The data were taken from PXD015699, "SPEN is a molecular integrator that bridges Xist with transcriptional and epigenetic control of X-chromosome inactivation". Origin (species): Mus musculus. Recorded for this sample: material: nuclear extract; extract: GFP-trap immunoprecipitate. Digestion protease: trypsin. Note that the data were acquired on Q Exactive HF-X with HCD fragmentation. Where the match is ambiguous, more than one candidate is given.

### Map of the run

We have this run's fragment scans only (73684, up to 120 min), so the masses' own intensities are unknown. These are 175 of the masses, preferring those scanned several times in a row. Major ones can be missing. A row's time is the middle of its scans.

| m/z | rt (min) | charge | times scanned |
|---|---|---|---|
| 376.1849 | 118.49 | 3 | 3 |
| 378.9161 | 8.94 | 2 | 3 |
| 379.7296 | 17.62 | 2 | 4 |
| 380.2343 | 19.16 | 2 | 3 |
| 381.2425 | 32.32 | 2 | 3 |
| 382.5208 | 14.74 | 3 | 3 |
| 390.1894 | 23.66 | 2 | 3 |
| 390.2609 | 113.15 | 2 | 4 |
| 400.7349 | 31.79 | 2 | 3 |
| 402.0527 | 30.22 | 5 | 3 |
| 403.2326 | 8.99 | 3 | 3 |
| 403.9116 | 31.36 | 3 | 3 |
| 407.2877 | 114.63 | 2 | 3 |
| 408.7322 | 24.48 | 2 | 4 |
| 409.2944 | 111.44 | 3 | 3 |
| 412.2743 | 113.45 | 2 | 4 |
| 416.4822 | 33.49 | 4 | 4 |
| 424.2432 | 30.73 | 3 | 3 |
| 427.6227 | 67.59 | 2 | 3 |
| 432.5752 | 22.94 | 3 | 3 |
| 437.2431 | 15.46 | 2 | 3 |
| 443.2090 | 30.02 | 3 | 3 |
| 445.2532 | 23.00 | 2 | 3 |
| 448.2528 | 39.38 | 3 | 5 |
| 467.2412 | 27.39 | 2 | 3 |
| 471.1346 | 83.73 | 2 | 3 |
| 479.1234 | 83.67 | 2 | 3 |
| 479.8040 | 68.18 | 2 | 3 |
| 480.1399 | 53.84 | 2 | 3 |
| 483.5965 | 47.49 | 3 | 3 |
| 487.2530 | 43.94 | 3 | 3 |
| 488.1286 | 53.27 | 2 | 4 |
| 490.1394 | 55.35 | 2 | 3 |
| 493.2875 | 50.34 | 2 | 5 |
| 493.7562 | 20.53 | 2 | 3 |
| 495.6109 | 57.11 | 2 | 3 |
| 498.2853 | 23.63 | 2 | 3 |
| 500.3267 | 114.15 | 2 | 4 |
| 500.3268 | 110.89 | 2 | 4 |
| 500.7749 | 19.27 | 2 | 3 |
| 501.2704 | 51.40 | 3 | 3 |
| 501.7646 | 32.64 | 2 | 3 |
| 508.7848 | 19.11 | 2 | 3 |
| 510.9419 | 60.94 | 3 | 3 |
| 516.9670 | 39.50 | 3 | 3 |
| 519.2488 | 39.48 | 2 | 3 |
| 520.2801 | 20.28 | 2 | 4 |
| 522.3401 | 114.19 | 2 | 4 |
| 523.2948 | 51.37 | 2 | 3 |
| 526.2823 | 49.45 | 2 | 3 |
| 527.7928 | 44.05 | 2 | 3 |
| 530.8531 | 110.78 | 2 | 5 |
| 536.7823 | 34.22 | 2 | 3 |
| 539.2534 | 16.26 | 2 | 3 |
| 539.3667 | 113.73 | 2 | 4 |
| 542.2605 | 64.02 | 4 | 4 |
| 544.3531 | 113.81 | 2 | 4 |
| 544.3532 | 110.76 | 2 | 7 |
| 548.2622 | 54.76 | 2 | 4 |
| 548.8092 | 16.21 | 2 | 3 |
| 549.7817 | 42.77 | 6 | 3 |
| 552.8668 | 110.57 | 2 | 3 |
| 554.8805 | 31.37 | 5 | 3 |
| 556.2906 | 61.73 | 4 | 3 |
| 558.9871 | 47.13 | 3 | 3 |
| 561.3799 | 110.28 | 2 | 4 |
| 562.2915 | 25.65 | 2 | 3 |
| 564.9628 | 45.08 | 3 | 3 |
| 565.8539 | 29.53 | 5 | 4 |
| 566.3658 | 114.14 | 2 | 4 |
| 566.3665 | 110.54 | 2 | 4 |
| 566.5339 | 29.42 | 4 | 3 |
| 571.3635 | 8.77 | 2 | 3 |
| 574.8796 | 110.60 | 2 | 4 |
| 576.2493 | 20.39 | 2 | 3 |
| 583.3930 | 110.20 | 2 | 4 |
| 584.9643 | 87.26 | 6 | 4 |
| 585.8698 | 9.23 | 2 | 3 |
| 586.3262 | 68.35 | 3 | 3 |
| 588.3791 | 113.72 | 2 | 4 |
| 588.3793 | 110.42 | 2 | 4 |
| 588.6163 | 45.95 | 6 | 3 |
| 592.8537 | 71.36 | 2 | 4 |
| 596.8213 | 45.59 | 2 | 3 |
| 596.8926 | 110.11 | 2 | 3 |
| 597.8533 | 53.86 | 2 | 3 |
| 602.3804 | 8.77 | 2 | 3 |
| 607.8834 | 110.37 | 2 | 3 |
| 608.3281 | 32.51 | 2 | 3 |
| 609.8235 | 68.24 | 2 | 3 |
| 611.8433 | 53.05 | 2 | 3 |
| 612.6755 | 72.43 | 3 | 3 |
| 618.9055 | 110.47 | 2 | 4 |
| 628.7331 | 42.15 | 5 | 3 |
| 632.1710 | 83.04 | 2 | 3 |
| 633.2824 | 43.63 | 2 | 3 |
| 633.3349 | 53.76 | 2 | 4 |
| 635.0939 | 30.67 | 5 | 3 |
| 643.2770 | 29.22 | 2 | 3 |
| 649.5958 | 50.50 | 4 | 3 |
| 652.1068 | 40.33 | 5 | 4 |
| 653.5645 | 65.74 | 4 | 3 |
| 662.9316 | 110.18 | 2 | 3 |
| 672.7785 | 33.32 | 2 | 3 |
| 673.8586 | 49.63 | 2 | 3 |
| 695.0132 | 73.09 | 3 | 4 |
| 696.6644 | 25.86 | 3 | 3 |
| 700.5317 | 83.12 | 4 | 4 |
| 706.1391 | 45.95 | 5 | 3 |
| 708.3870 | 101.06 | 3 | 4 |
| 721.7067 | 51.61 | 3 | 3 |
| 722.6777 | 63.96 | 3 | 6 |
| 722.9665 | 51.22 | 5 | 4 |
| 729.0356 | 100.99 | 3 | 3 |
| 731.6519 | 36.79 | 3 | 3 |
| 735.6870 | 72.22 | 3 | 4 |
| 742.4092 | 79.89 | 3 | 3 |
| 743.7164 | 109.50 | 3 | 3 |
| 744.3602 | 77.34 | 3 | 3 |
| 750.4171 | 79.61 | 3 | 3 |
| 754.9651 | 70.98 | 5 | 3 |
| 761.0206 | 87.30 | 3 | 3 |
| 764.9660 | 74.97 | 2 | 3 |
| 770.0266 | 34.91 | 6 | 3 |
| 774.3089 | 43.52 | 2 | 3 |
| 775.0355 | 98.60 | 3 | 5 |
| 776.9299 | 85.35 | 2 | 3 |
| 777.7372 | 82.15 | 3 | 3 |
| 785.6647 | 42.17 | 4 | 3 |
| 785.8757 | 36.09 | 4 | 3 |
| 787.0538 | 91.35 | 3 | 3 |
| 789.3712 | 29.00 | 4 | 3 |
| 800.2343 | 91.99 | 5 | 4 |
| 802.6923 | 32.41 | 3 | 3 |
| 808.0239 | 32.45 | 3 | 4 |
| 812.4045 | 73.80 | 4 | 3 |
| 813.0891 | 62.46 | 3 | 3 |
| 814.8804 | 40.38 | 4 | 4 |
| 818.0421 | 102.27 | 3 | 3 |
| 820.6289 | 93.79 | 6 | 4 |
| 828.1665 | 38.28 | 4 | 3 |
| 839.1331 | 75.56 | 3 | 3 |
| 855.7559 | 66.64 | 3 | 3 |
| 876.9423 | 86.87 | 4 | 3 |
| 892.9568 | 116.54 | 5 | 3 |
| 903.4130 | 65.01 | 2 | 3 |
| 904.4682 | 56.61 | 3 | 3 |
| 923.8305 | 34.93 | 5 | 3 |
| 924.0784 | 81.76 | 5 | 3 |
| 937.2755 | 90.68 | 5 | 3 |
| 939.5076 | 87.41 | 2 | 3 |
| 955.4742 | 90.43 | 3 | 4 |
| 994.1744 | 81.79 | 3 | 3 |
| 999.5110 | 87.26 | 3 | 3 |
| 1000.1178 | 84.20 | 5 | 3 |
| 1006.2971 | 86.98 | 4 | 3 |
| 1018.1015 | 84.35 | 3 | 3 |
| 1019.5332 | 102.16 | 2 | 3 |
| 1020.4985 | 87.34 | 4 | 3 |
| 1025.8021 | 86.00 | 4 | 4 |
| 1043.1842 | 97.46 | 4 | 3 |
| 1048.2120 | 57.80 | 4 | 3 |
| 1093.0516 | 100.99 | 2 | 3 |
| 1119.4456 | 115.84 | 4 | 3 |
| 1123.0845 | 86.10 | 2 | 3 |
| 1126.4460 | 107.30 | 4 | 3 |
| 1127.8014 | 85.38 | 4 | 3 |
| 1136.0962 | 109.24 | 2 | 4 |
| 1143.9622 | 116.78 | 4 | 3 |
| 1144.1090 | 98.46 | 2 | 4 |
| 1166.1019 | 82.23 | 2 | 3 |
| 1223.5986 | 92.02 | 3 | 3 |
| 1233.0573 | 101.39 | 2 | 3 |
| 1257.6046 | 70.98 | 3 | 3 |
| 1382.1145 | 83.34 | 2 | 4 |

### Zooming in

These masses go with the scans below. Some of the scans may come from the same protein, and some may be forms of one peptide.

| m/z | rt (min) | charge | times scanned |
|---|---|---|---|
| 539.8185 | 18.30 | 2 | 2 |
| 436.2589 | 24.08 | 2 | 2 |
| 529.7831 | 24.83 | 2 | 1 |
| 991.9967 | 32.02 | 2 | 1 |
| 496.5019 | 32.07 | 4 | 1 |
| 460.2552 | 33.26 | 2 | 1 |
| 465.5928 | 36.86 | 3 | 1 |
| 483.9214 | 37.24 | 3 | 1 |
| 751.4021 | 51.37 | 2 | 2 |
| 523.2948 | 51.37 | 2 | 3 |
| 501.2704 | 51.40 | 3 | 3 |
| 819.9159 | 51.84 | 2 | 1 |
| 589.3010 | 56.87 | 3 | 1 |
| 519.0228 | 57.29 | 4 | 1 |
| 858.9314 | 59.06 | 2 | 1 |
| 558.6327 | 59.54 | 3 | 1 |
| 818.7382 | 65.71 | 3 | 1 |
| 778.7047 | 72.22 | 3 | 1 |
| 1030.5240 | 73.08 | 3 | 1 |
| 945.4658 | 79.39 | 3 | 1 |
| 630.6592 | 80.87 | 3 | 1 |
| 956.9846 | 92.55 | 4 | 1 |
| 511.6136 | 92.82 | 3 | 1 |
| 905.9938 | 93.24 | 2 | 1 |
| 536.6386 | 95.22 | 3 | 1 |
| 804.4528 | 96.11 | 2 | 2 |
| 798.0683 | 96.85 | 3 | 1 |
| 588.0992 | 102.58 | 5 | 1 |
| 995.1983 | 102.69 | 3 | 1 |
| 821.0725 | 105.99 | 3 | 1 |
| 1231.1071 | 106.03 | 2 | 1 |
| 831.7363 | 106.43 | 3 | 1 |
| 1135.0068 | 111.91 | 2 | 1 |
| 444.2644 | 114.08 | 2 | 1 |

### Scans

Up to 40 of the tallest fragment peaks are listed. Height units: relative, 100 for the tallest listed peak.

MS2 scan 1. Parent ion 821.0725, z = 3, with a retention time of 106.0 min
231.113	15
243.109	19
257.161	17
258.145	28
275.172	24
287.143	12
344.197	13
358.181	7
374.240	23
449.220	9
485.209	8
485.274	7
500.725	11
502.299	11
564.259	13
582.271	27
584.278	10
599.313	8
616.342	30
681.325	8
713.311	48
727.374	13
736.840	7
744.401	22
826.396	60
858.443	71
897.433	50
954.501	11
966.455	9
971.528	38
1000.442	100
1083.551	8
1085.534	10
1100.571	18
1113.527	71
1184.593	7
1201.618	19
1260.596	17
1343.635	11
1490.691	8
Peak identities: 243.109 (int NQ) | 257.161 (y2-H2O) | 258.145 (y2-NH3) | 275.172 (y2) | 287.143 (b2) | 358.181 (b3) | 374.240 (y3) | 449.220 (b8++) | 485.209 (int NQNQ) | 485.274 (y4-NH3) | 500.725 (b9++) | 502.299 (y4) | 564.259 (b5-H2O) | 582.271 (b5) | 599.313 (y5-NH3) | 616.342 (y5) | 681.325 (b12++) | 713.311 (b6) | 727.374 (y6-NH3) | 736.840 (b13-H2O++) | 744.401 (y6) | 826.396 (b7) | 858.443 (y7) | 897.433 (b8) | 954.501 (y8-NH3) | 971.528 (y8) | 1000.442 (b9) | 1083.551 (y9-NH3) | 1085.534 (a10) | 1100.571 (y9) | 1113.527 (b10) | 1184.593 (y10-NH3) | 1201.618 (y10) | 1260.596 (b11) | 1343.635 (b12-H2O) | 1490.691 (b13)
Peptide candidates:
1. [+42.0106]-MIASHMIACLFTELNQNQVQK	almost certain
Protein: Hexokinase-2 (Hk2, O08528)

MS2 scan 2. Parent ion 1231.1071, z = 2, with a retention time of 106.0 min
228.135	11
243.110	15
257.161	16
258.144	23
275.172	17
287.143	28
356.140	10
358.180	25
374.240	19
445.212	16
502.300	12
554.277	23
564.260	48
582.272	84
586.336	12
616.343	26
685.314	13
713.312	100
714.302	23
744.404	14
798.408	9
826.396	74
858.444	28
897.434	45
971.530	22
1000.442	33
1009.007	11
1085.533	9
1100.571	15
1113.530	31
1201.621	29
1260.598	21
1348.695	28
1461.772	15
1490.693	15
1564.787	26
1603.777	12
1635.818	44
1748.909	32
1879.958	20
The same neutral mass as scan 1, at another charge and at about the same time. Recurring here: that scan's y3, y4, y5, y6, y7, y8, y9 and y10.
Peak identities: 228.135 (int LN) | 243.110 (int NQ) | 257.161 (y2-H2O) | 258.144 (y2-NH3) | 275.172 (y2) | 287.143 (b2) | 356.140 (int SHM) | 358.180 (b3) | 374.240 (y3) | 445.212 (b4) | 502.300 (y4) | 554.277 (a5) | 564.260 (b5-H2O) | 582.272 (b5) | 616.343 (y5) | 685.314 (a6) | 713.312 (b6) | 744.404 (y6) | 826.396 (b7) | 858.444 (y7) | 897.434 (b8) | 971.530 (y8) | 1000.442 (b9) | 1009.007 (y17++) | 1085.533 (a10) | 1100.571 (y9) | 1113.530 (b10) | 1201.621 (y10) | 1260.598 (b11) | 1348.695 (y11) | 1461.772 (y12) | 1490.693 (b13) | 1564.787 (y13) | 1603.777 (b14) | 1635.818 (y14) | 1748.909 (y15) | 1879.958 (y16)
Peptide candidates:
1. [+42.0106]-MIASHMIACLFTELNQNQVQK	almost certain
Protein: Hexokinase-2 (Hk2, O08528)

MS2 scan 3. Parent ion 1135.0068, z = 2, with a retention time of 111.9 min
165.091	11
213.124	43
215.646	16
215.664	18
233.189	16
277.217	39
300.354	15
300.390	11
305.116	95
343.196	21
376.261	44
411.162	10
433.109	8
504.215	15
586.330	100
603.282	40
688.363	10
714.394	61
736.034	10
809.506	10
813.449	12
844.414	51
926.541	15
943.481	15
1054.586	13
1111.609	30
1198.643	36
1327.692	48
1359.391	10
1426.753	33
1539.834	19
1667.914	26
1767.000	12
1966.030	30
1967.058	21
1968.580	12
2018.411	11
Peak identities: -
Peptide candidates: no confident match

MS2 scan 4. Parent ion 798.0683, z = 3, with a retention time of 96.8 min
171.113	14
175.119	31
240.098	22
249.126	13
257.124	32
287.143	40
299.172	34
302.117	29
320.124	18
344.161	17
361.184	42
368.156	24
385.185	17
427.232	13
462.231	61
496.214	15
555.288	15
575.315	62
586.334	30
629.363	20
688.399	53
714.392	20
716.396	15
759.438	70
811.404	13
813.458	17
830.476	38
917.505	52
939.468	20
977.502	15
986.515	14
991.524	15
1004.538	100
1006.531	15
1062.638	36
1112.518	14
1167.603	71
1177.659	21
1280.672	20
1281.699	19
Peak identities: 171.113 (int LG) | 175.119 (y1) | 257.124 (int QQ) | 287.143 (b2) | 299.172 (int LGQ) | 344.161 (b3) | 361.184 (y3) | 385.185 (int QQQ) | 427.232 (int LGQQ) | 462.231 (y4) | 575.315 (y5) | 688.399 (y6) | 759.438 (y7) | 830.476 (y8) | 917.505 (y9) | 1004.538 (y10) | 1112.518 (b9) | 1167.603 (y11)
Peptide candidates:
1. [+42.0106]-MLGQQQQQQLYSSAALLTGER	almost certain
Protein: Inhibitor of growth protein 2 (Ing2, Q9ESK4)

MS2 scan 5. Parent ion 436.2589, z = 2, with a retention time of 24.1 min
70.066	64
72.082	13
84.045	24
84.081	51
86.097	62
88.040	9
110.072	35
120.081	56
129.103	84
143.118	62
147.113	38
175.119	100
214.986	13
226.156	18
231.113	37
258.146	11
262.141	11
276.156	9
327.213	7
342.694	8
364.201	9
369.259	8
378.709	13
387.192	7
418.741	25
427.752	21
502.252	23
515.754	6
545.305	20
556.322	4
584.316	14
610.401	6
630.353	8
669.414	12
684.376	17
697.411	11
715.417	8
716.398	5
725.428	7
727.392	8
Peak identities: 84.045 (immonium E-H2O) | 86.097 (immonium L/I) | 143.118 (a2) | 175.119 (y1) | 327.213 (b3) | 342.694 (y5-NH3++) | 545.305 (y4) | 556.322 (a5) | 584.316 (b5) | 684.376 (y5-NH3)
Peptide candidates:
1. GLREQLR	about even

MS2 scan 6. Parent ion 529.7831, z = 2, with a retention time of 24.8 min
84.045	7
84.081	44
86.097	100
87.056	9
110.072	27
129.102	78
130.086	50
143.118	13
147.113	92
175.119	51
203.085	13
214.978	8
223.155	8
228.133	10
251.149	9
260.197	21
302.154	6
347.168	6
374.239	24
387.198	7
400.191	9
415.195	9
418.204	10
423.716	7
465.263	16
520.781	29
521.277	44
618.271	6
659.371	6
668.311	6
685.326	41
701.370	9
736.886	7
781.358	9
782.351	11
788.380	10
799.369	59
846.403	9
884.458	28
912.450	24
Peak identities: 84.045 (immonium E-H2O) | 84.081 (immonium K-NH3) | 86.097 (immonium L/I) | 87.056 (immonium N) | 129.102 (y1-H2O) | 130.086 (y1-NH3) | 147.113 (y1) | 228.133 (int NL) | 260.197 (y2) | 374.239 (y3) | 400.191 (b3) | 465.263 (y8++) | 520.781 (precursor-H2O++) | 659.371 (y6) | 685.326 (b6) | 781.358 (b7-H2O) | 799.369 (b7) | 884.458 (a8) | 912.450 (b8)
Peptide candidates:
1. ENRGLDNLK	almost certain
Protein: Hexokinase-2 (Hk2, O08528)

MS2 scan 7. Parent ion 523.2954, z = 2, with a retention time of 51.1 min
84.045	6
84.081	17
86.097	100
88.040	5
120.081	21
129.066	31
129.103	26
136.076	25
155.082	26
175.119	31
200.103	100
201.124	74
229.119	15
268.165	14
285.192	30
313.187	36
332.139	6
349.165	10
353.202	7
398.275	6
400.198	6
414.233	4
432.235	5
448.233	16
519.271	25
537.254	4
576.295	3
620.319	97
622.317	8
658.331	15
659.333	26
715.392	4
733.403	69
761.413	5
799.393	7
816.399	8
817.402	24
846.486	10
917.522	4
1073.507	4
Peak identities: 86.097 (immonium L/I) | 129.066 (b2) | 175.119 (y1) | 200.103 (b3) | 285.192 (a4) | 313.187 (b4) | 332.139 (y3-NH3) | 349.165 (y3) | 448.233 (y4) | 519.271 (y5) | 620.319 (y6) | 715.392 (y7-H2O) | 733.403 (y7) | 846.486 (y8) | 917.522 (y9)
Peptide candidates:
1. GAALITAVACR	almost certain
Protein: Hexokinase-2 (Hk2, O08528)

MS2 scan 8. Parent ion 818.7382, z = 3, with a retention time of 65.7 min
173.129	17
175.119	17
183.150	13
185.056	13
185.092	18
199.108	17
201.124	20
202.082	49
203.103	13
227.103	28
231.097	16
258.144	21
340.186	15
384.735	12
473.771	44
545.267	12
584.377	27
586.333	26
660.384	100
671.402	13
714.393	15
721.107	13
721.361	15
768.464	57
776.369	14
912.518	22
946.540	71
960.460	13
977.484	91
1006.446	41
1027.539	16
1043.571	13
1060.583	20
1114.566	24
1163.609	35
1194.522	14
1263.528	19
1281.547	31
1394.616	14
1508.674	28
Peak identities: 203.103 (a2) | 231.097 (b2) | 258.144 (y2-H2O) | 473.771 (y8++) | 946.540 (y8) | 1006.446 (b8) | 1043.571 (y9-NH3) | 1060.583 (y9) | 1194.522 (b10) | 1263.528 (b11-H2O) | 1281.547 (b11) | 1394.616 (b12) | 1508.674 (b13)
Peptide candidates:
1. TEFDREIDMGSLNPGKQLFEK	highly likely
Protein: Hexokinase-2 (Hk2, O08528)

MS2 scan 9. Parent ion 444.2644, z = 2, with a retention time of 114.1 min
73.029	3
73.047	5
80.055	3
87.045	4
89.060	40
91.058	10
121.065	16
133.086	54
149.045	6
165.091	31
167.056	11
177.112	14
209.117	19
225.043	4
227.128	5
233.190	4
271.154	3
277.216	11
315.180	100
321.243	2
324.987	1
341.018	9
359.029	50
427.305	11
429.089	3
Peak identities: -
Peptide candidates: no peptide assigned

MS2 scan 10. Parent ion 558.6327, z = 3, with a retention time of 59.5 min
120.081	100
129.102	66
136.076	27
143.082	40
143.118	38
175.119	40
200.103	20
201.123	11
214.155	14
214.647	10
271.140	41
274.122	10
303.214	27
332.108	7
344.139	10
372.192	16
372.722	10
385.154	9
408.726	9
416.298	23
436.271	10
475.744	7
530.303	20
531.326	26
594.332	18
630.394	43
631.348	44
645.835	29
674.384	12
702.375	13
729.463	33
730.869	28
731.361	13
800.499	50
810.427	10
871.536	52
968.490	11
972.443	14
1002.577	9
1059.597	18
Peak identities: 143.082 (b2) | 175.119 (y1) | 200.103 (int AQ) | 271.140 (b3) | 274.122 (int LCG) | 416.298 (y3) | 436.271 (y8++) | 530.303 (y10++) | 531.326 (y4) | 594.332 (y12++) | 630.394 (y5) | 645.835 (y13++) | 702.375 (y14++) | 729.463 (y6) | 800.499 (y7) | 871.536 (y8) | 1002.577 (y9) | 1059.597 (y10)
Peptide candidates:
1. AAQLCGAGMAAVVDKIR	almost certain
Protein: Hexokinase-2 (Hk2, O08528)

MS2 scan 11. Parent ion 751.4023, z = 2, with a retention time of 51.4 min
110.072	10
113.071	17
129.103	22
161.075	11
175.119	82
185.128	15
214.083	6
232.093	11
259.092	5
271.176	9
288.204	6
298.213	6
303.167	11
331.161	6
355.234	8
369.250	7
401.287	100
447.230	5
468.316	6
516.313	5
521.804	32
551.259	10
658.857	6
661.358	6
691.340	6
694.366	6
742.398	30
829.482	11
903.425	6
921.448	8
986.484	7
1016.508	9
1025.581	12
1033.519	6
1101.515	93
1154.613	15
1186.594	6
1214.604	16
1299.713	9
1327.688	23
Peak identities: 175.119 (y1) | 214.083 (b3-H2O) | 232.093 (b3) | 271.176 (y2-NH3) | 288.204 (y2) | 303.167 (a4) | 331.161 (b4) | 401.287 (y3) | 516.313 (y4) | 521.804 (y9++) | 551.259 (b11++) | 742.398 (precursor-H2O++) | 829.482 (y7) | 986.484 (b10) | 1025.581 (y9-NH3) | 1101.515 (b11) | 1154.613 (y10-NH3) | 1214.604 (b12) | 1327.688 (b13)
Peptide candidates:
1. SSGVEGRDVVDLIR	almost certain
Protein: Hexokinase-2 (Hk2, O08528)

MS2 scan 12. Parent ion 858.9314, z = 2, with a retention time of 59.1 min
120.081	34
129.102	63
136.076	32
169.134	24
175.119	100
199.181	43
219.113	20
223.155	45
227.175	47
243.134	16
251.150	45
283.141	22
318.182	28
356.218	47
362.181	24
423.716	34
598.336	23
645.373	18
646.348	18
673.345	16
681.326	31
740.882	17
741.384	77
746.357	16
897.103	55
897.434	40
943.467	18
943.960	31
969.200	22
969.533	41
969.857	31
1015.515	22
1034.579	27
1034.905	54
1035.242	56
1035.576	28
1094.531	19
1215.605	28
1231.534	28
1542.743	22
Peak identities: 175.119 (y1) | 199.181 (a2) | 227.175 (b2) | 356.218 (b3) | 646.348 (y4) | 681.326 (y11++) | 1231.534 (y10-NH3) | 1542.743 (b13)
Peptide candidates:
1. LLEISAEDAERWER	highly likely
Protein: Pre-mRNA-splicing factor SYF2 (Syf2, Q9D198)

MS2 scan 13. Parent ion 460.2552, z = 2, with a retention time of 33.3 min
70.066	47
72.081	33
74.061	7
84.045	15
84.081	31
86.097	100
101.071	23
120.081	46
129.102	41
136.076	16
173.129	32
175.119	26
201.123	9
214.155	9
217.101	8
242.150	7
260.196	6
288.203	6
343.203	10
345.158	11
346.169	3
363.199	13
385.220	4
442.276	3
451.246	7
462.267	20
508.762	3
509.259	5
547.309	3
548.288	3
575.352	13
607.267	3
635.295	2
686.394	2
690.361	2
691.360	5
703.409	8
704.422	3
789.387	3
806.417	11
Peak identities: 72.081 (immonium V) | 74.061 (immonium T) | 84.045 (immonium Q-NH3) | 86.097 (immonium L/I) | 101.071 (immonium Q) | 175.119 (y1) | 214.155 (int QI-CO) | 217.101 (b2) | 242.150 (int QI) | 343.203 (y6-H2O++) | 345.158 (b3) | 346.169 (y3-NH3) | 363.199 (y3) | 451.246 (precursor-H2O++) | 462.267 (y4) | 575.352 (y5) | 703.409 (y6) | 789.387 (y7-NH3) | 806.417 (y7)
Peptide candidates:
1. ICQIVSTR	almost certain
Protein: Hexokinase-2 (Hk2, O08528)

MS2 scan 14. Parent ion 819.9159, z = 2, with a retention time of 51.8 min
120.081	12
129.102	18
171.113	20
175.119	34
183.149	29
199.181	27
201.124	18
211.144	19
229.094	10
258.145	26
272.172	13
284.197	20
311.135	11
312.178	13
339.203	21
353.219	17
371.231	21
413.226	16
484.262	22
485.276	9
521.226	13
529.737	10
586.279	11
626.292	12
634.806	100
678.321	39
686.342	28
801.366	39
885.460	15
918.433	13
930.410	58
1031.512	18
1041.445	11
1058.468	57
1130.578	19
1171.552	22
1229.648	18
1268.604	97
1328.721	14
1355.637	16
Peak identities: 171.113 (b2) | 175.119 (y1) | 183.149 (int PL-CO) | 201.124 (int LS) | 211.144 (int PL) | 258.145 (int GLS) | 284.197 (b3) | 312.178 (y2) | 339.203 (int PLQ) | 353.219 (b4-H2O) | 371.231 (b4) | 413.226 (y3) | 484.262 (y4) | 521.226 (y9-NH3++) | 529.737 (y9++) | 586.279 (y10++) | 626.292 (y11-NH3++) | 634.806 (y11++) | 678.321 (y12++) | 686.342 (y6) | 801.366 (y7) | 930.410 (y8) | 1041.445 (y9-NH3) | 1058.468 (y9) | 1171.552 (y10) | 1268.604 (y11) | 1355.637 (y12)
Peptide candidates:
1. LGLSPLQEDCVATHR	almost certain
Protein: Hexokinase-2 (Hk2, O08528)

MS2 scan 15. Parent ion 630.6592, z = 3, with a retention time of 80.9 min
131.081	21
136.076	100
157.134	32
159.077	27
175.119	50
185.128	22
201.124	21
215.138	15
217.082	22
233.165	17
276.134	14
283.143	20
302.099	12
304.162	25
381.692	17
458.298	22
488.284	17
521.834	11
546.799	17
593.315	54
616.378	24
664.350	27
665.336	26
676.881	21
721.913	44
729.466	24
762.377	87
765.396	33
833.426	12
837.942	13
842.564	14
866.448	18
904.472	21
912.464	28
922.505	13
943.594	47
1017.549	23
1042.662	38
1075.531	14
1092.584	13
Peak identities: 131.081 (a2) | 159.077 (b2) | 175.119 (y1) | 302.099 (int GED) | 488.284 (y4) | 521.834 (y9++) | 616.378 (y5) | 721.913 (y13++) | 729.466 (y6) | 837.942 (y15++) | 866.448 (y16++) | 943.594 (y8) | 1042.662 (y9)
Peptide candidates:
1. ASGCEGEDVVTLLKEAIR	almost certain
Protein: Hexokinase-2 (Hk2, O08528)
Another precursor seems to contribute: KYAWQGVALLPFVDER/3 at m/z 631.34, with 304.162 (y2) | 762.377 (y6) | 833.426 (b7) | 904.472 (b8) | 1017.549 (b9)

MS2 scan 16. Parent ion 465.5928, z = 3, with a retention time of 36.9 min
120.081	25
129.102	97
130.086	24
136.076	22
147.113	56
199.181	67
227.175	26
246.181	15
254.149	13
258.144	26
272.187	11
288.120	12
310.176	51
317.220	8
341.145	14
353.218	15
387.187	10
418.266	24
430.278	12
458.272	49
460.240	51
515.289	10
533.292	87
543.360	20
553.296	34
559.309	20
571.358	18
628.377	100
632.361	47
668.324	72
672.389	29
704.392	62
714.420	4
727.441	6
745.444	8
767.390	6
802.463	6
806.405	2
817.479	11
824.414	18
Peak identities: 129.102 (y1-H2O) | 130.086 (y1-NH3) | 136.076 (immonium Y) | 147.113 (y1) | 310.176 (y2) | 430.278 (a4) | 458.272 (b4) | 543.360 (a5) | 553.296 (y5) | 571.358 (b5) | 628.377 (b6) | 668.324 (y6) | 727.441 (b7) | 767.390 (y7) | 806.405 (y8-H2O) | 824.414 (y8)
Peptide candidates:
1. LRSTIGVDGSVYK	almost certain
Protein: Hexokinase-2 (Hk2, O08528)
Another precursor seems to contribute: SGILVPSEK/2 at m/z 465.27, with 258.144 (b3) | 460.240 (y4) | 559.309 (y5) | 672.389 (y6)

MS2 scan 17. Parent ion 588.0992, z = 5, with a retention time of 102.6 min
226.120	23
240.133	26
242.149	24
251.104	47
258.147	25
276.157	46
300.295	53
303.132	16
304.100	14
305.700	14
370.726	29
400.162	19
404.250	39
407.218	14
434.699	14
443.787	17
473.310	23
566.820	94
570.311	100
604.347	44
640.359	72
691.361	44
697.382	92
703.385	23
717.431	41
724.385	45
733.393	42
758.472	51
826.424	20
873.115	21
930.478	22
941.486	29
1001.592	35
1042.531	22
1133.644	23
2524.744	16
Peak identities: 242.149 (int QL) | 258.147 (y2-H2O) | 276.157 (y2) | 303.132 (b4) | 400.162 (int FDH) | 404.250 (y3) | 443.787 (y7++) | 566.820 (y9++) | 640.359 (y10++) | 697.382 (y11++) | 724.385 (y12-NH3++) | 758.472 (y6) | 1001.592 (y8)
Peptide candidates:
1. GSGTQLFDHIAECLANFMDKLQIKEK	highly likely
Protein: Hexokinase-2 (Hk2, O08528)

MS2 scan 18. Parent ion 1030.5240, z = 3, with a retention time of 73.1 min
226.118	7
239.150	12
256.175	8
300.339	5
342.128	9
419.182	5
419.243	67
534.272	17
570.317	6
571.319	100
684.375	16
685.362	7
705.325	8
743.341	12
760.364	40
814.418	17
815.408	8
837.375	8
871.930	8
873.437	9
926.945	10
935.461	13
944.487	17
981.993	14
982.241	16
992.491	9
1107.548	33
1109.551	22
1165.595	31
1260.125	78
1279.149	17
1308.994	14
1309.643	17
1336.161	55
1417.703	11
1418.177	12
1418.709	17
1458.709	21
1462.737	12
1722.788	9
Peak identities: 239.150 (b2-NH3) | 256.175 (b2) | 342.128 (int PED) | 419.243 (y3) | 534.272 (y4) | 570.317 (b10++) | 571.319 (b5) | 684.375 (b12++) | 685.362 (b6) | 743.341 (y6-NH3) | 760.364 (y6) | 814.418 (b14++) | 873.437 (y7) | 926.945 (b16-NH3++) | 935.461 (b16++) | 944.487 (y8) | 1107.548 (y9) | 1109.551 (y18-NH3++) | 1165.595 (b20++) | 1260.125 (y21++) | 1336.161 (b23++) | 1417.703 (y24++) | 1462.737 (y12)
Peptide candidates:
1. VRVTDNGLQRVEMENQIYAIPEDIMR	almost certain
Protein: Hexokinase-2 (Hk2, O08528)

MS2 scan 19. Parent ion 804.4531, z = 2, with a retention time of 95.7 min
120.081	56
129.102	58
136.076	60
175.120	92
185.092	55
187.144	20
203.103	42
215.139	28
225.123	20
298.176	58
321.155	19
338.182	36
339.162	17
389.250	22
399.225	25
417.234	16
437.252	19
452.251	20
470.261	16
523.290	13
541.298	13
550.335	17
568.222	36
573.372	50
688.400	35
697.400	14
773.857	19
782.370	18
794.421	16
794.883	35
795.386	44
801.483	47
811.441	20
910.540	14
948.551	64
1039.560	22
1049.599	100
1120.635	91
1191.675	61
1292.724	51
Peak identities: 120.081 (immonium F) | 175.120 (y1) | 185.092 (b2-H2O) | 187.144 (int TL-CO) | 203.103 (b2) | 215.139 (int TL) | 298.176 (b3-H2O) | 389.250 (y3) | 399.225 (b4-H2O) | 417.234 (b4) | 470.261 (b5-H2O) | 541.298 (b6-H2O) | 573.372 (y5) | 688.400 (y6) | 801.483 (y7) | 948.551 (y8) | 1049.599 (y9) | 1120.635 (y10) | 1191.675 (y11) | 1292.724 (y12)
Peptide candidates:
1. TTLTAATFIDAIITR	almost certain
Protein: Nuclear receptor co-repressor 2 (Ncor2, F6SK53)

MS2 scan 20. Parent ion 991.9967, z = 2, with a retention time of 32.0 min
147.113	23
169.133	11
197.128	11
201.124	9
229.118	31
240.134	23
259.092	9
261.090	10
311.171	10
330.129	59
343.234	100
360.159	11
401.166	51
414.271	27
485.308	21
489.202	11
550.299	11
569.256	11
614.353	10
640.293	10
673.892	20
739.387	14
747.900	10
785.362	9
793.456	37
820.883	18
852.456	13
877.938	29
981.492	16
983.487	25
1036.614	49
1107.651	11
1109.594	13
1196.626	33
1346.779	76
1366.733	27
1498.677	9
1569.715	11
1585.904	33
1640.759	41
Peak identities: 147.113 (y1) | 169.133 (int PV-CO) | 197.128 (int PV) | 201.124 (a2) | 229.118 (b2) | 240.134 (int AAP) | 261.090 (int EM) | 343.234 (y3) | 360.159 (b3) | 414.271 (y4) | 485.308 (y5) | 489.202 (b4) | 614.353 (y6) | 739.387 (y14-NH3++) | 747.900 (y14++) | 785.362 (b14++) | 820.883 (b15++) | 852.456 (y8) | 877.938 (y16++) | 981.492 (y9) | 983.487 (precursor-NH3++) | 1109.594 (y10) | 1196.626 (y11) | 1366.733 (y13) | 1498.677 (b13) | 1569.715 (b14) | 1640.759 (b15)
Peptide candidates:
1. VEMEQGLSKETHEAAPVK	almost certain
Protein: Hexokinase-2 (Hk2, O08528)

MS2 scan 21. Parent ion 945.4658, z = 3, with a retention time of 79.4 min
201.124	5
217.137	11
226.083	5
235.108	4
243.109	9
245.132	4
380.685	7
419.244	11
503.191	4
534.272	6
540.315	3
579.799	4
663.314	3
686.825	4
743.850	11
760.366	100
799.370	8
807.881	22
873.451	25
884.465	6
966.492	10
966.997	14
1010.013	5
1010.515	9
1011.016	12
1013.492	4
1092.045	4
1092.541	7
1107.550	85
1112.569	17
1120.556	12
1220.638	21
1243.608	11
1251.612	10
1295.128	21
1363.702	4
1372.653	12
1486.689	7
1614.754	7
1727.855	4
Against scan 18, this peptide measures about 255.17 Da lighter. The peaks in common include that scan's y3, y4, y6, y7 and y9. Shifted by that mass, divided by the ion's charge: that scan's b14++ to 686.825 (b12++ here), b16++ to 807.881 (b14++ here).
Peak identities: 201.124 (b2) | 217.137 (int IM-CO) | 235.108 (int YA) | 243.109 (int NQ) | 245.132 (int IM) | 380.685 (y6++) | 419.244 (y3) | 503.191 (int MENQ) | 534.272 (y4) | 663.314 (y5) | 686.825 (b12++) | 743.850 (b13++) | 760.366 (y6) | 799.370 (b14-NH3++) | 807.881 (b14++) | 873.451 (y7) | 884.465 (b8) | 966.492 (b9-NH3) | 1107.550 (y9) | 1112.569 (b10) | 1220.638 (y10) | 1243.608 (b11) | 1251.612 (y21-NH3++) | 1372.653 (b12) | 1486.689 (b13) | 1614.754 (b14) | 1727.855 (b15)
Peptide candidates:
1. VTDNGLQRVEMENQIYAIPEDIMR	almost certain
Protein: Hexokinase-2 (Hk2, O08528)

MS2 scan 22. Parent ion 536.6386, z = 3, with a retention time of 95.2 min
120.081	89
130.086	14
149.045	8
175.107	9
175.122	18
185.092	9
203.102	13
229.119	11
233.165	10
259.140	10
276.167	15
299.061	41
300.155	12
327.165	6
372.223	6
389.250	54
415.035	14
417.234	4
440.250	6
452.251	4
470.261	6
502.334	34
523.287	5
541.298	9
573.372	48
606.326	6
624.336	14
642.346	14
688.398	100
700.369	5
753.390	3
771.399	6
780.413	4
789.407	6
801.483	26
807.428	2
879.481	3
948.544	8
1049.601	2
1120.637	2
The same neutral mass as scan 19, in a different charge state and at about the same time. Recurring here: scan 19's b4, y3, y5, y6, y7, y8, y9 and y10.
Peak identities: 120.081 (immonium F) | 175.107 (a2) | 185.092 (b2-H2O) | 203.102 (b2) | 229.119 (int ID) | 259.140 (y2-NH3) | 276.167 (y2) | 300.155 (int IDA) | 372.223 (y3-NH3) | 389.250 (y3) | 417.234 (b4) | 470.261 (b5-H2O) | 502.334 (y4) | 541.298 (b6-H2O) | 573.372 (y5) | 642.346 (b7-H2O) | 688.398 (y6) | 789.407 (b8-H2O) | 801.483 (y7) | 807.428 (b8) | 948.544 (y8) | 1049.601 (y9) | 1120.637 (y10)
Peptide candidates:
1. TTLTAATFIDAIITR	almost certain
Protein: Nuclear receptor co-repressor 2 (Ncor2, F6SK53)

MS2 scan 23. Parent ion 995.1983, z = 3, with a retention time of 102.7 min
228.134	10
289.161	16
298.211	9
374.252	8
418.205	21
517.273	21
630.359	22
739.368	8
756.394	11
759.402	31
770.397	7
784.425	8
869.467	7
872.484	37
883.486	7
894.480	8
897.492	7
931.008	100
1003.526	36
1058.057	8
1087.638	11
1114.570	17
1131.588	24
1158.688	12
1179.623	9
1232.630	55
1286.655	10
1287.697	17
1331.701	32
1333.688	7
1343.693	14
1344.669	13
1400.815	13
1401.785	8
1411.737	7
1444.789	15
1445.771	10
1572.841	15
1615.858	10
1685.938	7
Peak identities: 228.134 (int IN) | 289.161 (y2) | 298.211 (b3) | 418.205 (y3) | 517.273 (y4) | 630.359 (y5) | 739.368 (b7-NH3) | 756.394 (b7) | 759.402 (y6) | 770.397 (b14++) | 869.467 (b8) | 872.484 (y7) | 1003.526 (y8) | 1058.057 (y18++) | 1114.570 (y9-NH3) | 1131.588 (y9) | 1232.630 (y10) | 1286.655 (y22++) | 1331.701 (y11) | 1343.693 (y23++) | 1411.737 (b13) | 1444.789 (y12) | 1572.841 (y13) | 1685.938 (y14)
Peptide candidates:
1. ALINSQELGDEKIQIVTQMLELVENR	almost certain
Protein: Inhibitor of growth protein 2 (Ing2, Q9ESK4)

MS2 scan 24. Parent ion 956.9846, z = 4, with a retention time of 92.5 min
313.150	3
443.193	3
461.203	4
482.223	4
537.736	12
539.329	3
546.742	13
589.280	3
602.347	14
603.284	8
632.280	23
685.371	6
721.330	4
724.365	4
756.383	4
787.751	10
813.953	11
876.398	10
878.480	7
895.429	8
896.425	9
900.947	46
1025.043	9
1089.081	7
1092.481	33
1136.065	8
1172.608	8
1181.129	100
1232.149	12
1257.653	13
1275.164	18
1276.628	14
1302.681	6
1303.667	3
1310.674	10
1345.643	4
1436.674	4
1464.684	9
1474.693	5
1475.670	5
Peak identities: 313.150 (int PSGA) | 461.203 (int PFSE) | 482.223 (b9++) | 537.736 (b10-H2O++) | 539.329 (y5) | 546.742 (b10++) | 603.284 (b11++) | 632.280 (b6) | 685.371 (y12++) | 787.751 (y22+++) | 813.953 (y15++) | 876.398 (b8) | 1025.043 (y18++) | 1089.081 (y20++) | 1092.481 (b10) | 1172.608 (y22-NH3++) | 1181.129 (y22++) | 1275.164 (y24++) | 1310.674 (y25++) | 1345.643 (b13-H2O) | 1464.684 (b14)
Peptide candidates:
1. SARDCVPFSELASTPSGAFFQGISFPEISTRPPLGR	highly likely
Protein: Lamina-associated polypeptide 2, isoforms alpha/zeta (Tmpo, Q61033)

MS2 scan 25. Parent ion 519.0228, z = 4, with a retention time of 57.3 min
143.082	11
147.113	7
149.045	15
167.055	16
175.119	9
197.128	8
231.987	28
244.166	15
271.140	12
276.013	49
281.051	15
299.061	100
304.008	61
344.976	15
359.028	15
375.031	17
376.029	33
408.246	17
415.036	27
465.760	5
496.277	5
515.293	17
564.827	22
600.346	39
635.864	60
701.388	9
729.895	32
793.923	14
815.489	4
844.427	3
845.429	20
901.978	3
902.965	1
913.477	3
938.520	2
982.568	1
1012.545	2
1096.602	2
Compared with scan 10, the neutral mass is about 399.19 Da heavier. The peaks in common include scan 10's b2, b3 and y1. Shifted by that mass, divided by the ion's charge: scan 10's y3 to 815.489 (y6 here), y8++ to 635.864 (y11++ here), y10++ to 729.895 (y13++ here), y12++ to 793.923 (y15++ here), y13++ to 845.429 (y16++ here).
Peak identities: 143.082 (b2) | 175.119 (y1) | 271.140 (b3) | 408.246 (y6++) | 465.760 (y7++) | 515.293 (y8++) | 564.827 (y9++) | 600.346 (y10++) | 635.864 (y11++) | 701.388 (y12++) | 729.895 (y13++) | 793.923 (y15++) | 815.489 (y6) | 845.429 (y16++) | 901.978 (y17++) | 913.477 (y7-NH3) | 1012.545 (y8-NH3)
Peptide candidates:
1. AAQLCGAGMAAVVDKIRENR	almost certain
Protein: Hexokinase-2 (Hk2, O08528)

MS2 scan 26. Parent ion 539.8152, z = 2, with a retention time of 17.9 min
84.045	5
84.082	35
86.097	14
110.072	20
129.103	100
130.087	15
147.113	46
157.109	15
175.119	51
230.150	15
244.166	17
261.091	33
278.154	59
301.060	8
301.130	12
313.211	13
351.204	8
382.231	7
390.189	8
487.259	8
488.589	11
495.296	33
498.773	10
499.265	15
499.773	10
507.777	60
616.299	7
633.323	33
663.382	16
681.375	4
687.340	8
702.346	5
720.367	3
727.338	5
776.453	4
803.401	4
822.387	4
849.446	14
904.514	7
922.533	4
Peak identities: 84.045 (immonium Q-NH3) | 86.097 (immonium L/I) | 110.072 (immonium H) | 157.109 (y1-H2O) | 175.119 (y1) | 681.375 (y5) | 776.453 (b6) | 904.514 (b7) | 922.533 (y7)
Peptide candidates:
1. RLQQHLQR	highly likely
Protein: Inhibitor of growth protein 2 (Ing2, Q9ESK4)

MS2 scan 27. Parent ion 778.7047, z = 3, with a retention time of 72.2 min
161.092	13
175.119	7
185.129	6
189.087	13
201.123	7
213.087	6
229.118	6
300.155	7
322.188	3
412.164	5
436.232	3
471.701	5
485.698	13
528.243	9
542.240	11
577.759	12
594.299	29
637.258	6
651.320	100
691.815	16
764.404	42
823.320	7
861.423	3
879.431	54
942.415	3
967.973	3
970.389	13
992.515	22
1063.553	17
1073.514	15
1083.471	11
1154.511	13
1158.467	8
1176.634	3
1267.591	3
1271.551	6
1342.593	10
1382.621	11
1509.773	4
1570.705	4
Peak identities: 161.092 (a2) | 175.119 (y1) | 185.129 (int LA) | 189.087 (b2) | 201.123 (int LD-CO) | 213.087 (int PD) | 229.118 (int LD) | 300.155 (int ALD) | 322.188 (y2) | 436.232 (y3) | 594.299 (y5) | 637.258 (int PDGTEH) | 651.320 (y6) | 764.404 (y7) | 861.423 (y8-H2O) | 879.431 (y8) | 992.515 (y9) | 1063.553 (y10) | 1073.514 (y20++) | 1158.467 (b11) | 1176.634 (y11) | 1271.551 (b12) | 1342.593 (b13) | 1509.773 (y14) | 1570.705 (b15)
Peptide candidates:
1. STPDGTEHGEFLALDLGGTNFR	almost certain
Protein: Hexokinase-2 (Hk2, O08528)

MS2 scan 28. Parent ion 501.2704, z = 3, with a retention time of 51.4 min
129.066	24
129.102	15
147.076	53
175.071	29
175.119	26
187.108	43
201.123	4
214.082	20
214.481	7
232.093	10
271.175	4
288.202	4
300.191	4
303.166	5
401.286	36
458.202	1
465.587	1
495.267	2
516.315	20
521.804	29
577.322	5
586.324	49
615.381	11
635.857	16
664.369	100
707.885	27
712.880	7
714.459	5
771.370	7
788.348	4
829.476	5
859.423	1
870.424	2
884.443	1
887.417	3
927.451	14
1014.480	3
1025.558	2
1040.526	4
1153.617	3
Same neutral mass as scan 11, at another charge and at about the same time. Shared peaks include scan 11's b3, y1, y2, y3, y4, y7 and y9++.
Peak identities: 147.076 (a2) | 175.071 (b2) | 175.119 (y1) | 214.082 (b3-H2O) | 232.093 (b3) | 271.175 (y2-NH3) | 288.202 (y2) | 401.286 (y3) | 458.202 (int EGRD) | 495.267 (precursor-H2O+++) | 516.315 (y4) | 521.804 (y9++) | 577.322 (y10-H2O++) | 586.324 (y10++) | 615.381 (y5) | 635.857 (y11++) | 664.369 (y12++) | 707.885 (y13++) | 788.348 (b8) | 829.476 (y7) | 859.423 (a9) | 887.417 (b9)
Peptide candidates:
1. SSGVEGRDVVDLIR	almost certain
Protein: Hexokinase-2 (Hk2, O08528)

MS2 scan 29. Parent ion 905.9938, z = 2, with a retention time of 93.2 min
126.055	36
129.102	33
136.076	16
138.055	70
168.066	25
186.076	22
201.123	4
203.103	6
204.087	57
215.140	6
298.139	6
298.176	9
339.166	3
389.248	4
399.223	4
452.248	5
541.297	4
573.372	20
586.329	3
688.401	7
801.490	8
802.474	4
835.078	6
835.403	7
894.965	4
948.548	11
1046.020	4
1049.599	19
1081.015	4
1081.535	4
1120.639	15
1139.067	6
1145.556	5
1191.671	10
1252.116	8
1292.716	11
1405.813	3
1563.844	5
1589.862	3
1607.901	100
Peak identities: 138.055 (oxonium HexNAc fragment) | 168.066 (oxonium HexNAc-2H2O) | 186.076 (oxonium HexNAc-H2O) | 203.103 (b2) | 204.087 (oxonium HexNAc) | 215.140 (int TL) | 298.176 (b3-H2O) | 389.248 (y3) | 399.223 (b4-H2O) | 541.297 (b6-H2O) | 573.372 (y5) | 688.401 (y6) | 801.490 (y7) | 948.548 (y8) | 1049.599 (y9) | 1120.639 (y10) | 1191.671 (y11) | 1292.716 (y12) | 1405.813 (y13) | 1607.901 (Y0)
Peptide candidates:
1. TTLTAATFIDAIITR plus O-linked sugar of composition HexNAc1 (+203.079 Da), site not determined	highly likely
Protein: Nuclear receptor co-repressor 2 (Ncor2, F6SK53)

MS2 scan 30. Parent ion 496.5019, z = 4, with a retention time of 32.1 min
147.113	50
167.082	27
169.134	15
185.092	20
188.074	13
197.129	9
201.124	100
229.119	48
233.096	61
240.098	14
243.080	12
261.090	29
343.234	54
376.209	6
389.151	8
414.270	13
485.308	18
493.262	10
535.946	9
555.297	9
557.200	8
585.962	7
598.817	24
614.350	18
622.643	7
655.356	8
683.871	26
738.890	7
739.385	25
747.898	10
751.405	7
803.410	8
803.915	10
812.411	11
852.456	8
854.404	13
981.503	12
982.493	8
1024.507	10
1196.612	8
Same neutral mass as scan 20, in a different charge state and at about the same time. Recurring here: scan 20's y3, y4, y5, y6, y8, y9, y11 and y14++.
Peak identities: 147.113 (y1) | 169.134 (int PV-CO) | 197.129 (int PV) | 201.124 (a2) | 229.119 (b2) | 233.096 (int EM-CO) | 243.080 (int EM-H2O) | 261.090 (int EM) | 343.234 (y3) | 376.209 (y7++) | 389.151 (int MEQ) | 414.270 (y4) | 485.308 (y5) | 555.297 (y10++) | 598.817 (y11++) | 614.350 (y6) | 655.356 (y12++) | 683.871 (y13++) | 738.890 (y14-H2O++) | 739.385 (y14-NH3++) | 747.898 (y14++) | 751.405 (y7) | 803.410 (y15-H2O++) | 803.915 (y15-NH3++) | 812.411 (y15++) | 852.456 (y8) | 981.503 (y9) | 1196.612 (y11)
Peptide candidates:
1. VEMEQGLSKETHEAAPVK	almost certain
Protein: Hexokinase-2 (Hk2, O08528)

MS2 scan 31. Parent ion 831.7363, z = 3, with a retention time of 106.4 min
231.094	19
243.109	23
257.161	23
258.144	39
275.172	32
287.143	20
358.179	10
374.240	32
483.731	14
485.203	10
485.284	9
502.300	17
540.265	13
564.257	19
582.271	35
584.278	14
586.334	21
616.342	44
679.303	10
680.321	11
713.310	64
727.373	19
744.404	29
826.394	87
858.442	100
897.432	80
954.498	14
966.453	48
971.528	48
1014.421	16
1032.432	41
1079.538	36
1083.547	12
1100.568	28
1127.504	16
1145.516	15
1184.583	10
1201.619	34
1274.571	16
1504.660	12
Compared with scan 2, the neutral mass is about 31.99 Da heavier. The peaks in common include scan 2's y3, y4, y5, y6, y7, y8, y9 and y10. Moved by the same mass: scan 2's b9 to 1032.432, b10 to 1145.516.
Peak identities: 243.109 (int NQ) | 257.161 (y2-H2O) | 258.144 (y2-NH3) | 275.172 (y2) | 374.240 (y3) | 502.300 (y4) | 564.257 (b10-H2O++) | 616.342 (y5) | 727.373 (y6-NH3) | 744.404 (y6) | 858.442 (y7) | 954.498 (y8-NH3) | 971.528 (y8) | 1014.421 (b9-H2O) | 1032.432 (b9) | 1083.547 (y9-NH3) | 1100.568 (y9) | 1127.504 (b10-H2O) | 1145.516 (b10) | 1184.583 (y10-NH3) | 1201.619 (y10) | 1274.571 (b11-H2O) | 1504.660 (b13-H2O)
Peptide candidates:
1. [+42.0106]-M[+15.9949]IASHM[+15.9949]IACLFTELNQNQVQK	more likely than not
2. [+42.0106]-MIASH[+15.9949]M[+15.9949]IACLFTELNQNQVQK	less likely
The peaks do not settle the modification site.
Protein: Hexokinase-2 (Hk2, O08528)

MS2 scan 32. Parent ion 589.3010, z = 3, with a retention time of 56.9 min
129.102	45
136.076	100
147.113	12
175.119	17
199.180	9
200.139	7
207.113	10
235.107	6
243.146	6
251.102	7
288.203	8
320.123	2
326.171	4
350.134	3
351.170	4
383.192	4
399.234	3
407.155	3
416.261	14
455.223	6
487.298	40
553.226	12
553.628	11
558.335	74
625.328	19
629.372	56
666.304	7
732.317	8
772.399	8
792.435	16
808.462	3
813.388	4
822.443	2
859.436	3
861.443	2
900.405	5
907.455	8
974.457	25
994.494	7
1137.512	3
Peak identities: 136.076 (immonium Y) | 175.119 (y1) | 207.113 (int FS-CO) | 235.107 (int FS) | 243.146 (b2) | 288.203 (y2) | 326.171 (int PDL) | 350.134 (int FSD) | 383.192 (int PDLG) | 399.234 (y3-NH3) | 407.155 (int GFSD) | 416.261 (y3) | 455.223 (b4) | 487.298 (y4) | 558.335 (y5) | 625.328 (b6) | 629.372 (y6) | 772.399 (b7) | 792.435 (y7) | 859.436 (b8) | 907.455 (y8) | 974.457 (b9) | 994.494 (y9) | 1137.512 (b10)
Peptide candidates:
1. KNPDLGFSDYAAAQLR	almost certain
Protein: Pre-mRNA-splicing factor SYF2 (Syf2, Q9D198)

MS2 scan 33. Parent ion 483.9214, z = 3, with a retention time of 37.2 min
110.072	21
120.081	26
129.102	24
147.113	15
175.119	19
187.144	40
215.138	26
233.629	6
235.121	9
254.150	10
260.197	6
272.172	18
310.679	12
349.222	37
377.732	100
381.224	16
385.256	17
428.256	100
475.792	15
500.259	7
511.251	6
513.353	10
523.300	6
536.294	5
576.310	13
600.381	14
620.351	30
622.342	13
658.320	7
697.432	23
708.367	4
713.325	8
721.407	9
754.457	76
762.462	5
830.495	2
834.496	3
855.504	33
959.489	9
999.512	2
Peak identities: 110.072 (immonium H) | 129.102 (y1-H2O) | 147.113 (y1) | 310.679 (y6++) | 381.224 (y3) | 500.259 (b5) | 523.300 (y5) | 620.351 (y6) | 713.325 (b8-H2O)
Peptide candidates:
1. PMSLASGSVPAAPHK	more likely than not

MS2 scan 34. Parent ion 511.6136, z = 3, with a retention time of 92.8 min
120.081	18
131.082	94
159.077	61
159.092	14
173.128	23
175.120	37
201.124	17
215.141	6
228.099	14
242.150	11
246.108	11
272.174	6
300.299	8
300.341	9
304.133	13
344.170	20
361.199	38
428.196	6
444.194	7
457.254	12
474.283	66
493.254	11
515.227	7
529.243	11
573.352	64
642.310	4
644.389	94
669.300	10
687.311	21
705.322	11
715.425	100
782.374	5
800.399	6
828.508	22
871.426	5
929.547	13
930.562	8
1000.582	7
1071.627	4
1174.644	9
Peak identities: 131.082 (a2) | 159.077 (b2) | 159.092 (immonium W) | 173.128 (int SL-CO) | 175.120 (y1) | 201.124 (int SL) | 215.141 (int TL) | 228.099 (b3-H2O) | 242.150 (int AAV) | 246.108 (b3) | 304.133 (int SLC) | 344.170 (y2-NH3) | 361.199 (y2) | 444.194 (b5-H2O) | 457.254 (y3-NH3) | 474.283 (y3) | 515.227 (b6-H2O) | 573.352 (y4) | 644.389 (y5) | 687.311 (b8-H2O) | 705.322 (b8) | 715.425 (y6) | 800.399 (b9-H2O) | 828.508 (y7) | 871.426 (b10-H2O) | 929.547 (y8) | 1000.582 (y9) | 1071.627 (y10) | 1174.644 (y11)
Peptide candidates:
1. SASLCAATLAAVLWR	almost certain
Protein: Hexokinase-2 (Hk2, O08528)

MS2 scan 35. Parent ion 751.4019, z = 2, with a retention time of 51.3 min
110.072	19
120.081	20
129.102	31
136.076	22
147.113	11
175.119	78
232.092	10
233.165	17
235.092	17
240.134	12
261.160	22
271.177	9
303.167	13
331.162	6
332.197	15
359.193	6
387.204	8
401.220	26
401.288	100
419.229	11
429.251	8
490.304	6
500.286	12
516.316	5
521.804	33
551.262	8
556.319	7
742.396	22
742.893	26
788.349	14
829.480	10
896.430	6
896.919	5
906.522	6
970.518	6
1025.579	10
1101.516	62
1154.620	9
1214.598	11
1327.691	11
The same neutral mass as scan 28, at another charge and at about the same time. Shared peaks include scan 28's b3, b8, y1, y3, y4, y7 and y9++.
Peak identities: 175.119 (y1) | 232.092 (b3) | 271.177 (y2-NH3) | 303.167 (a4) | 331.162 (b4) | 401.288 (y3) | 516.316 (y4) | 521.804 (y9++) | 551.262 (b11++) | 742.396 (precursor-H2O++) | 742.893 (precursor-NH3++) | 788.349 (b8) | 829.480 (y7) | 1025.579 (y9-NH3) | 1101.516 (b11) | 1154.620 (y10-NH3) | 1214.598 (b12) | 1327.691 (b13)
Peptide candidates:
1. SSGVEGRDVVDLIR	almost certain
Protein: Hexokinase-2 (Hk2, O08528)

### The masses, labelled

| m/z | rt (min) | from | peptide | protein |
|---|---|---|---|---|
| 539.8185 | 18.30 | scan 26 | RLQQHLQR | Ing2 |
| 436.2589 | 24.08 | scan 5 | GLREQLR (uncertain) | - |
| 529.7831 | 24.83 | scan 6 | ENRGLDNLK | Hk2 |
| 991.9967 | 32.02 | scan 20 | VEMEQGLSKETHEAAPVK | Hk2 |
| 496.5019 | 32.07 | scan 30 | VEMEQGLSKETHEAAPVK | Hk2 |
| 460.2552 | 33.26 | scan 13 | ICQIVSTR | Hk2 |
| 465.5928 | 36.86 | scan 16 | LRSTIGVDGSVYK | Hk2 |
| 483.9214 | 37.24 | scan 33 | PMSLASGSVPAAPHK (uncertain) | - |
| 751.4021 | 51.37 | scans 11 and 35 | SSGVEGRDVVDLIR | Hk2 |
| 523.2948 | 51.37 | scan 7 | GAALITAVACR | Hk2 |
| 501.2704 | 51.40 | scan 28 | SSGVEGRDVVDLIR | Hk2 |
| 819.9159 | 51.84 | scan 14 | LGLSPLQEDCVATHR | Hk2 |
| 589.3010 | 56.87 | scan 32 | KNPDLGFSDYAAAQLR | Syf2 |
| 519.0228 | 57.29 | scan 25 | AAQLCGAGMAAVVDKIRENR | Hk2 |
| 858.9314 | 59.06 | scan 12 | LLEISAEDAERWER | Syf2 |
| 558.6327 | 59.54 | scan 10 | AAQLCGAGMAAVVDKIR | Hk2 |
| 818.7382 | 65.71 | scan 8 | TEFDREIDMGSLNPGKQLFEK | Hk2 |
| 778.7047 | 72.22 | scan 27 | STPDGTEHGEFLALDLGGTNFR | Hk2 |
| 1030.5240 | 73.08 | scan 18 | VRVTDNGLQRVEMENQIYAIPEDIMR | Hk2 |
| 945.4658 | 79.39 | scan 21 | VTDNGLQRVEMENQIYAIPEDIMR | Hk2 |
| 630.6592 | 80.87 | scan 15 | ASGCEGEDVVTLLKEAIR | Hk2 |
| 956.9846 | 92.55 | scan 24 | SARDCVPFSELASTPSGAFFQGISFPEISTRPPLGR | Tmpo |
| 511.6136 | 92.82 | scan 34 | SASLCAATLAAVLWR | Hk2 |
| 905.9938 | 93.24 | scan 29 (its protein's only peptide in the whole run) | TTLTAATFIDAIITR and O-linked sugar of composition HexNAc1 (+203.079 Da), position not fixed by the fragments | Ncor2 (rests on one peptide) |
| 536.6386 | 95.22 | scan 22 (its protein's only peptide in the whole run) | TTLTAATFIDAIITR | Ncor2 (rests on one peptide) |
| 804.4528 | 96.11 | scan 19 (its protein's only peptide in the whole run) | TTLTAATFIDAIITR | Ncor2 (rests on one peptide) |
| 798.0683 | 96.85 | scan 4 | [+42.0106]-MLGQQQQQQLYSSAALLTGER | Ing2 |
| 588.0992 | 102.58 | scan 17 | GSGTQLFDHIAECLANFMDKLQIKEK | Hk2 |
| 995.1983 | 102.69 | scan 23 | ALINSQELGDEKIQIVTQMLELVENR | Ing2 |
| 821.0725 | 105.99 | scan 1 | [+42.0106]-MIASHMIACLFTELNQNQVQK | Hk2 |
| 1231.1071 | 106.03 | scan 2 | [+42.0106]-MIASHMIACLFTELNQNQVQK | Hk2 |
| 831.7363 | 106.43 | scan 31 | [+42.0106]-M[+15.9949]IASHM[+15.9949]IACLFTELNQNQVQK (site uncertain) | Hk2 |
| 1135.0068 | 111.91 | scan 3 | unassigned | - |
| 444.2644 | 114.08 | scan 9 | unassigned | - |

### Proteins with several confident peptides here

- Scans 1, 2, 6, 7, 8, 10, 11, 13, 14, 15, 16, 17, 18, 20, 21, 25, 27, 28, 30, 31, 34 and 35: 17 peptides of Hexokinase-2 (Hk2, O08528). These scans cover residues 1-21, 70-91, 95-146, 177-190, 275-295, 359-396, 406-418, 493-510, 625-642, 830-855 and 900-910 of its 917 residues.
- Scans 4, 23 and 26: 3 peptides of Inhibitor of growth protein 2 (Ing2, Q9ESK4). These scans cover residues 1-21 and 82-115 of its 281 residues.
- Scans 12 and 32: 2 peptides of Pre-mRNA-splicing factor SYF2 (Syf2, Q9D198). These scans cover residues 99-112 and 117-132 of its 242 residues.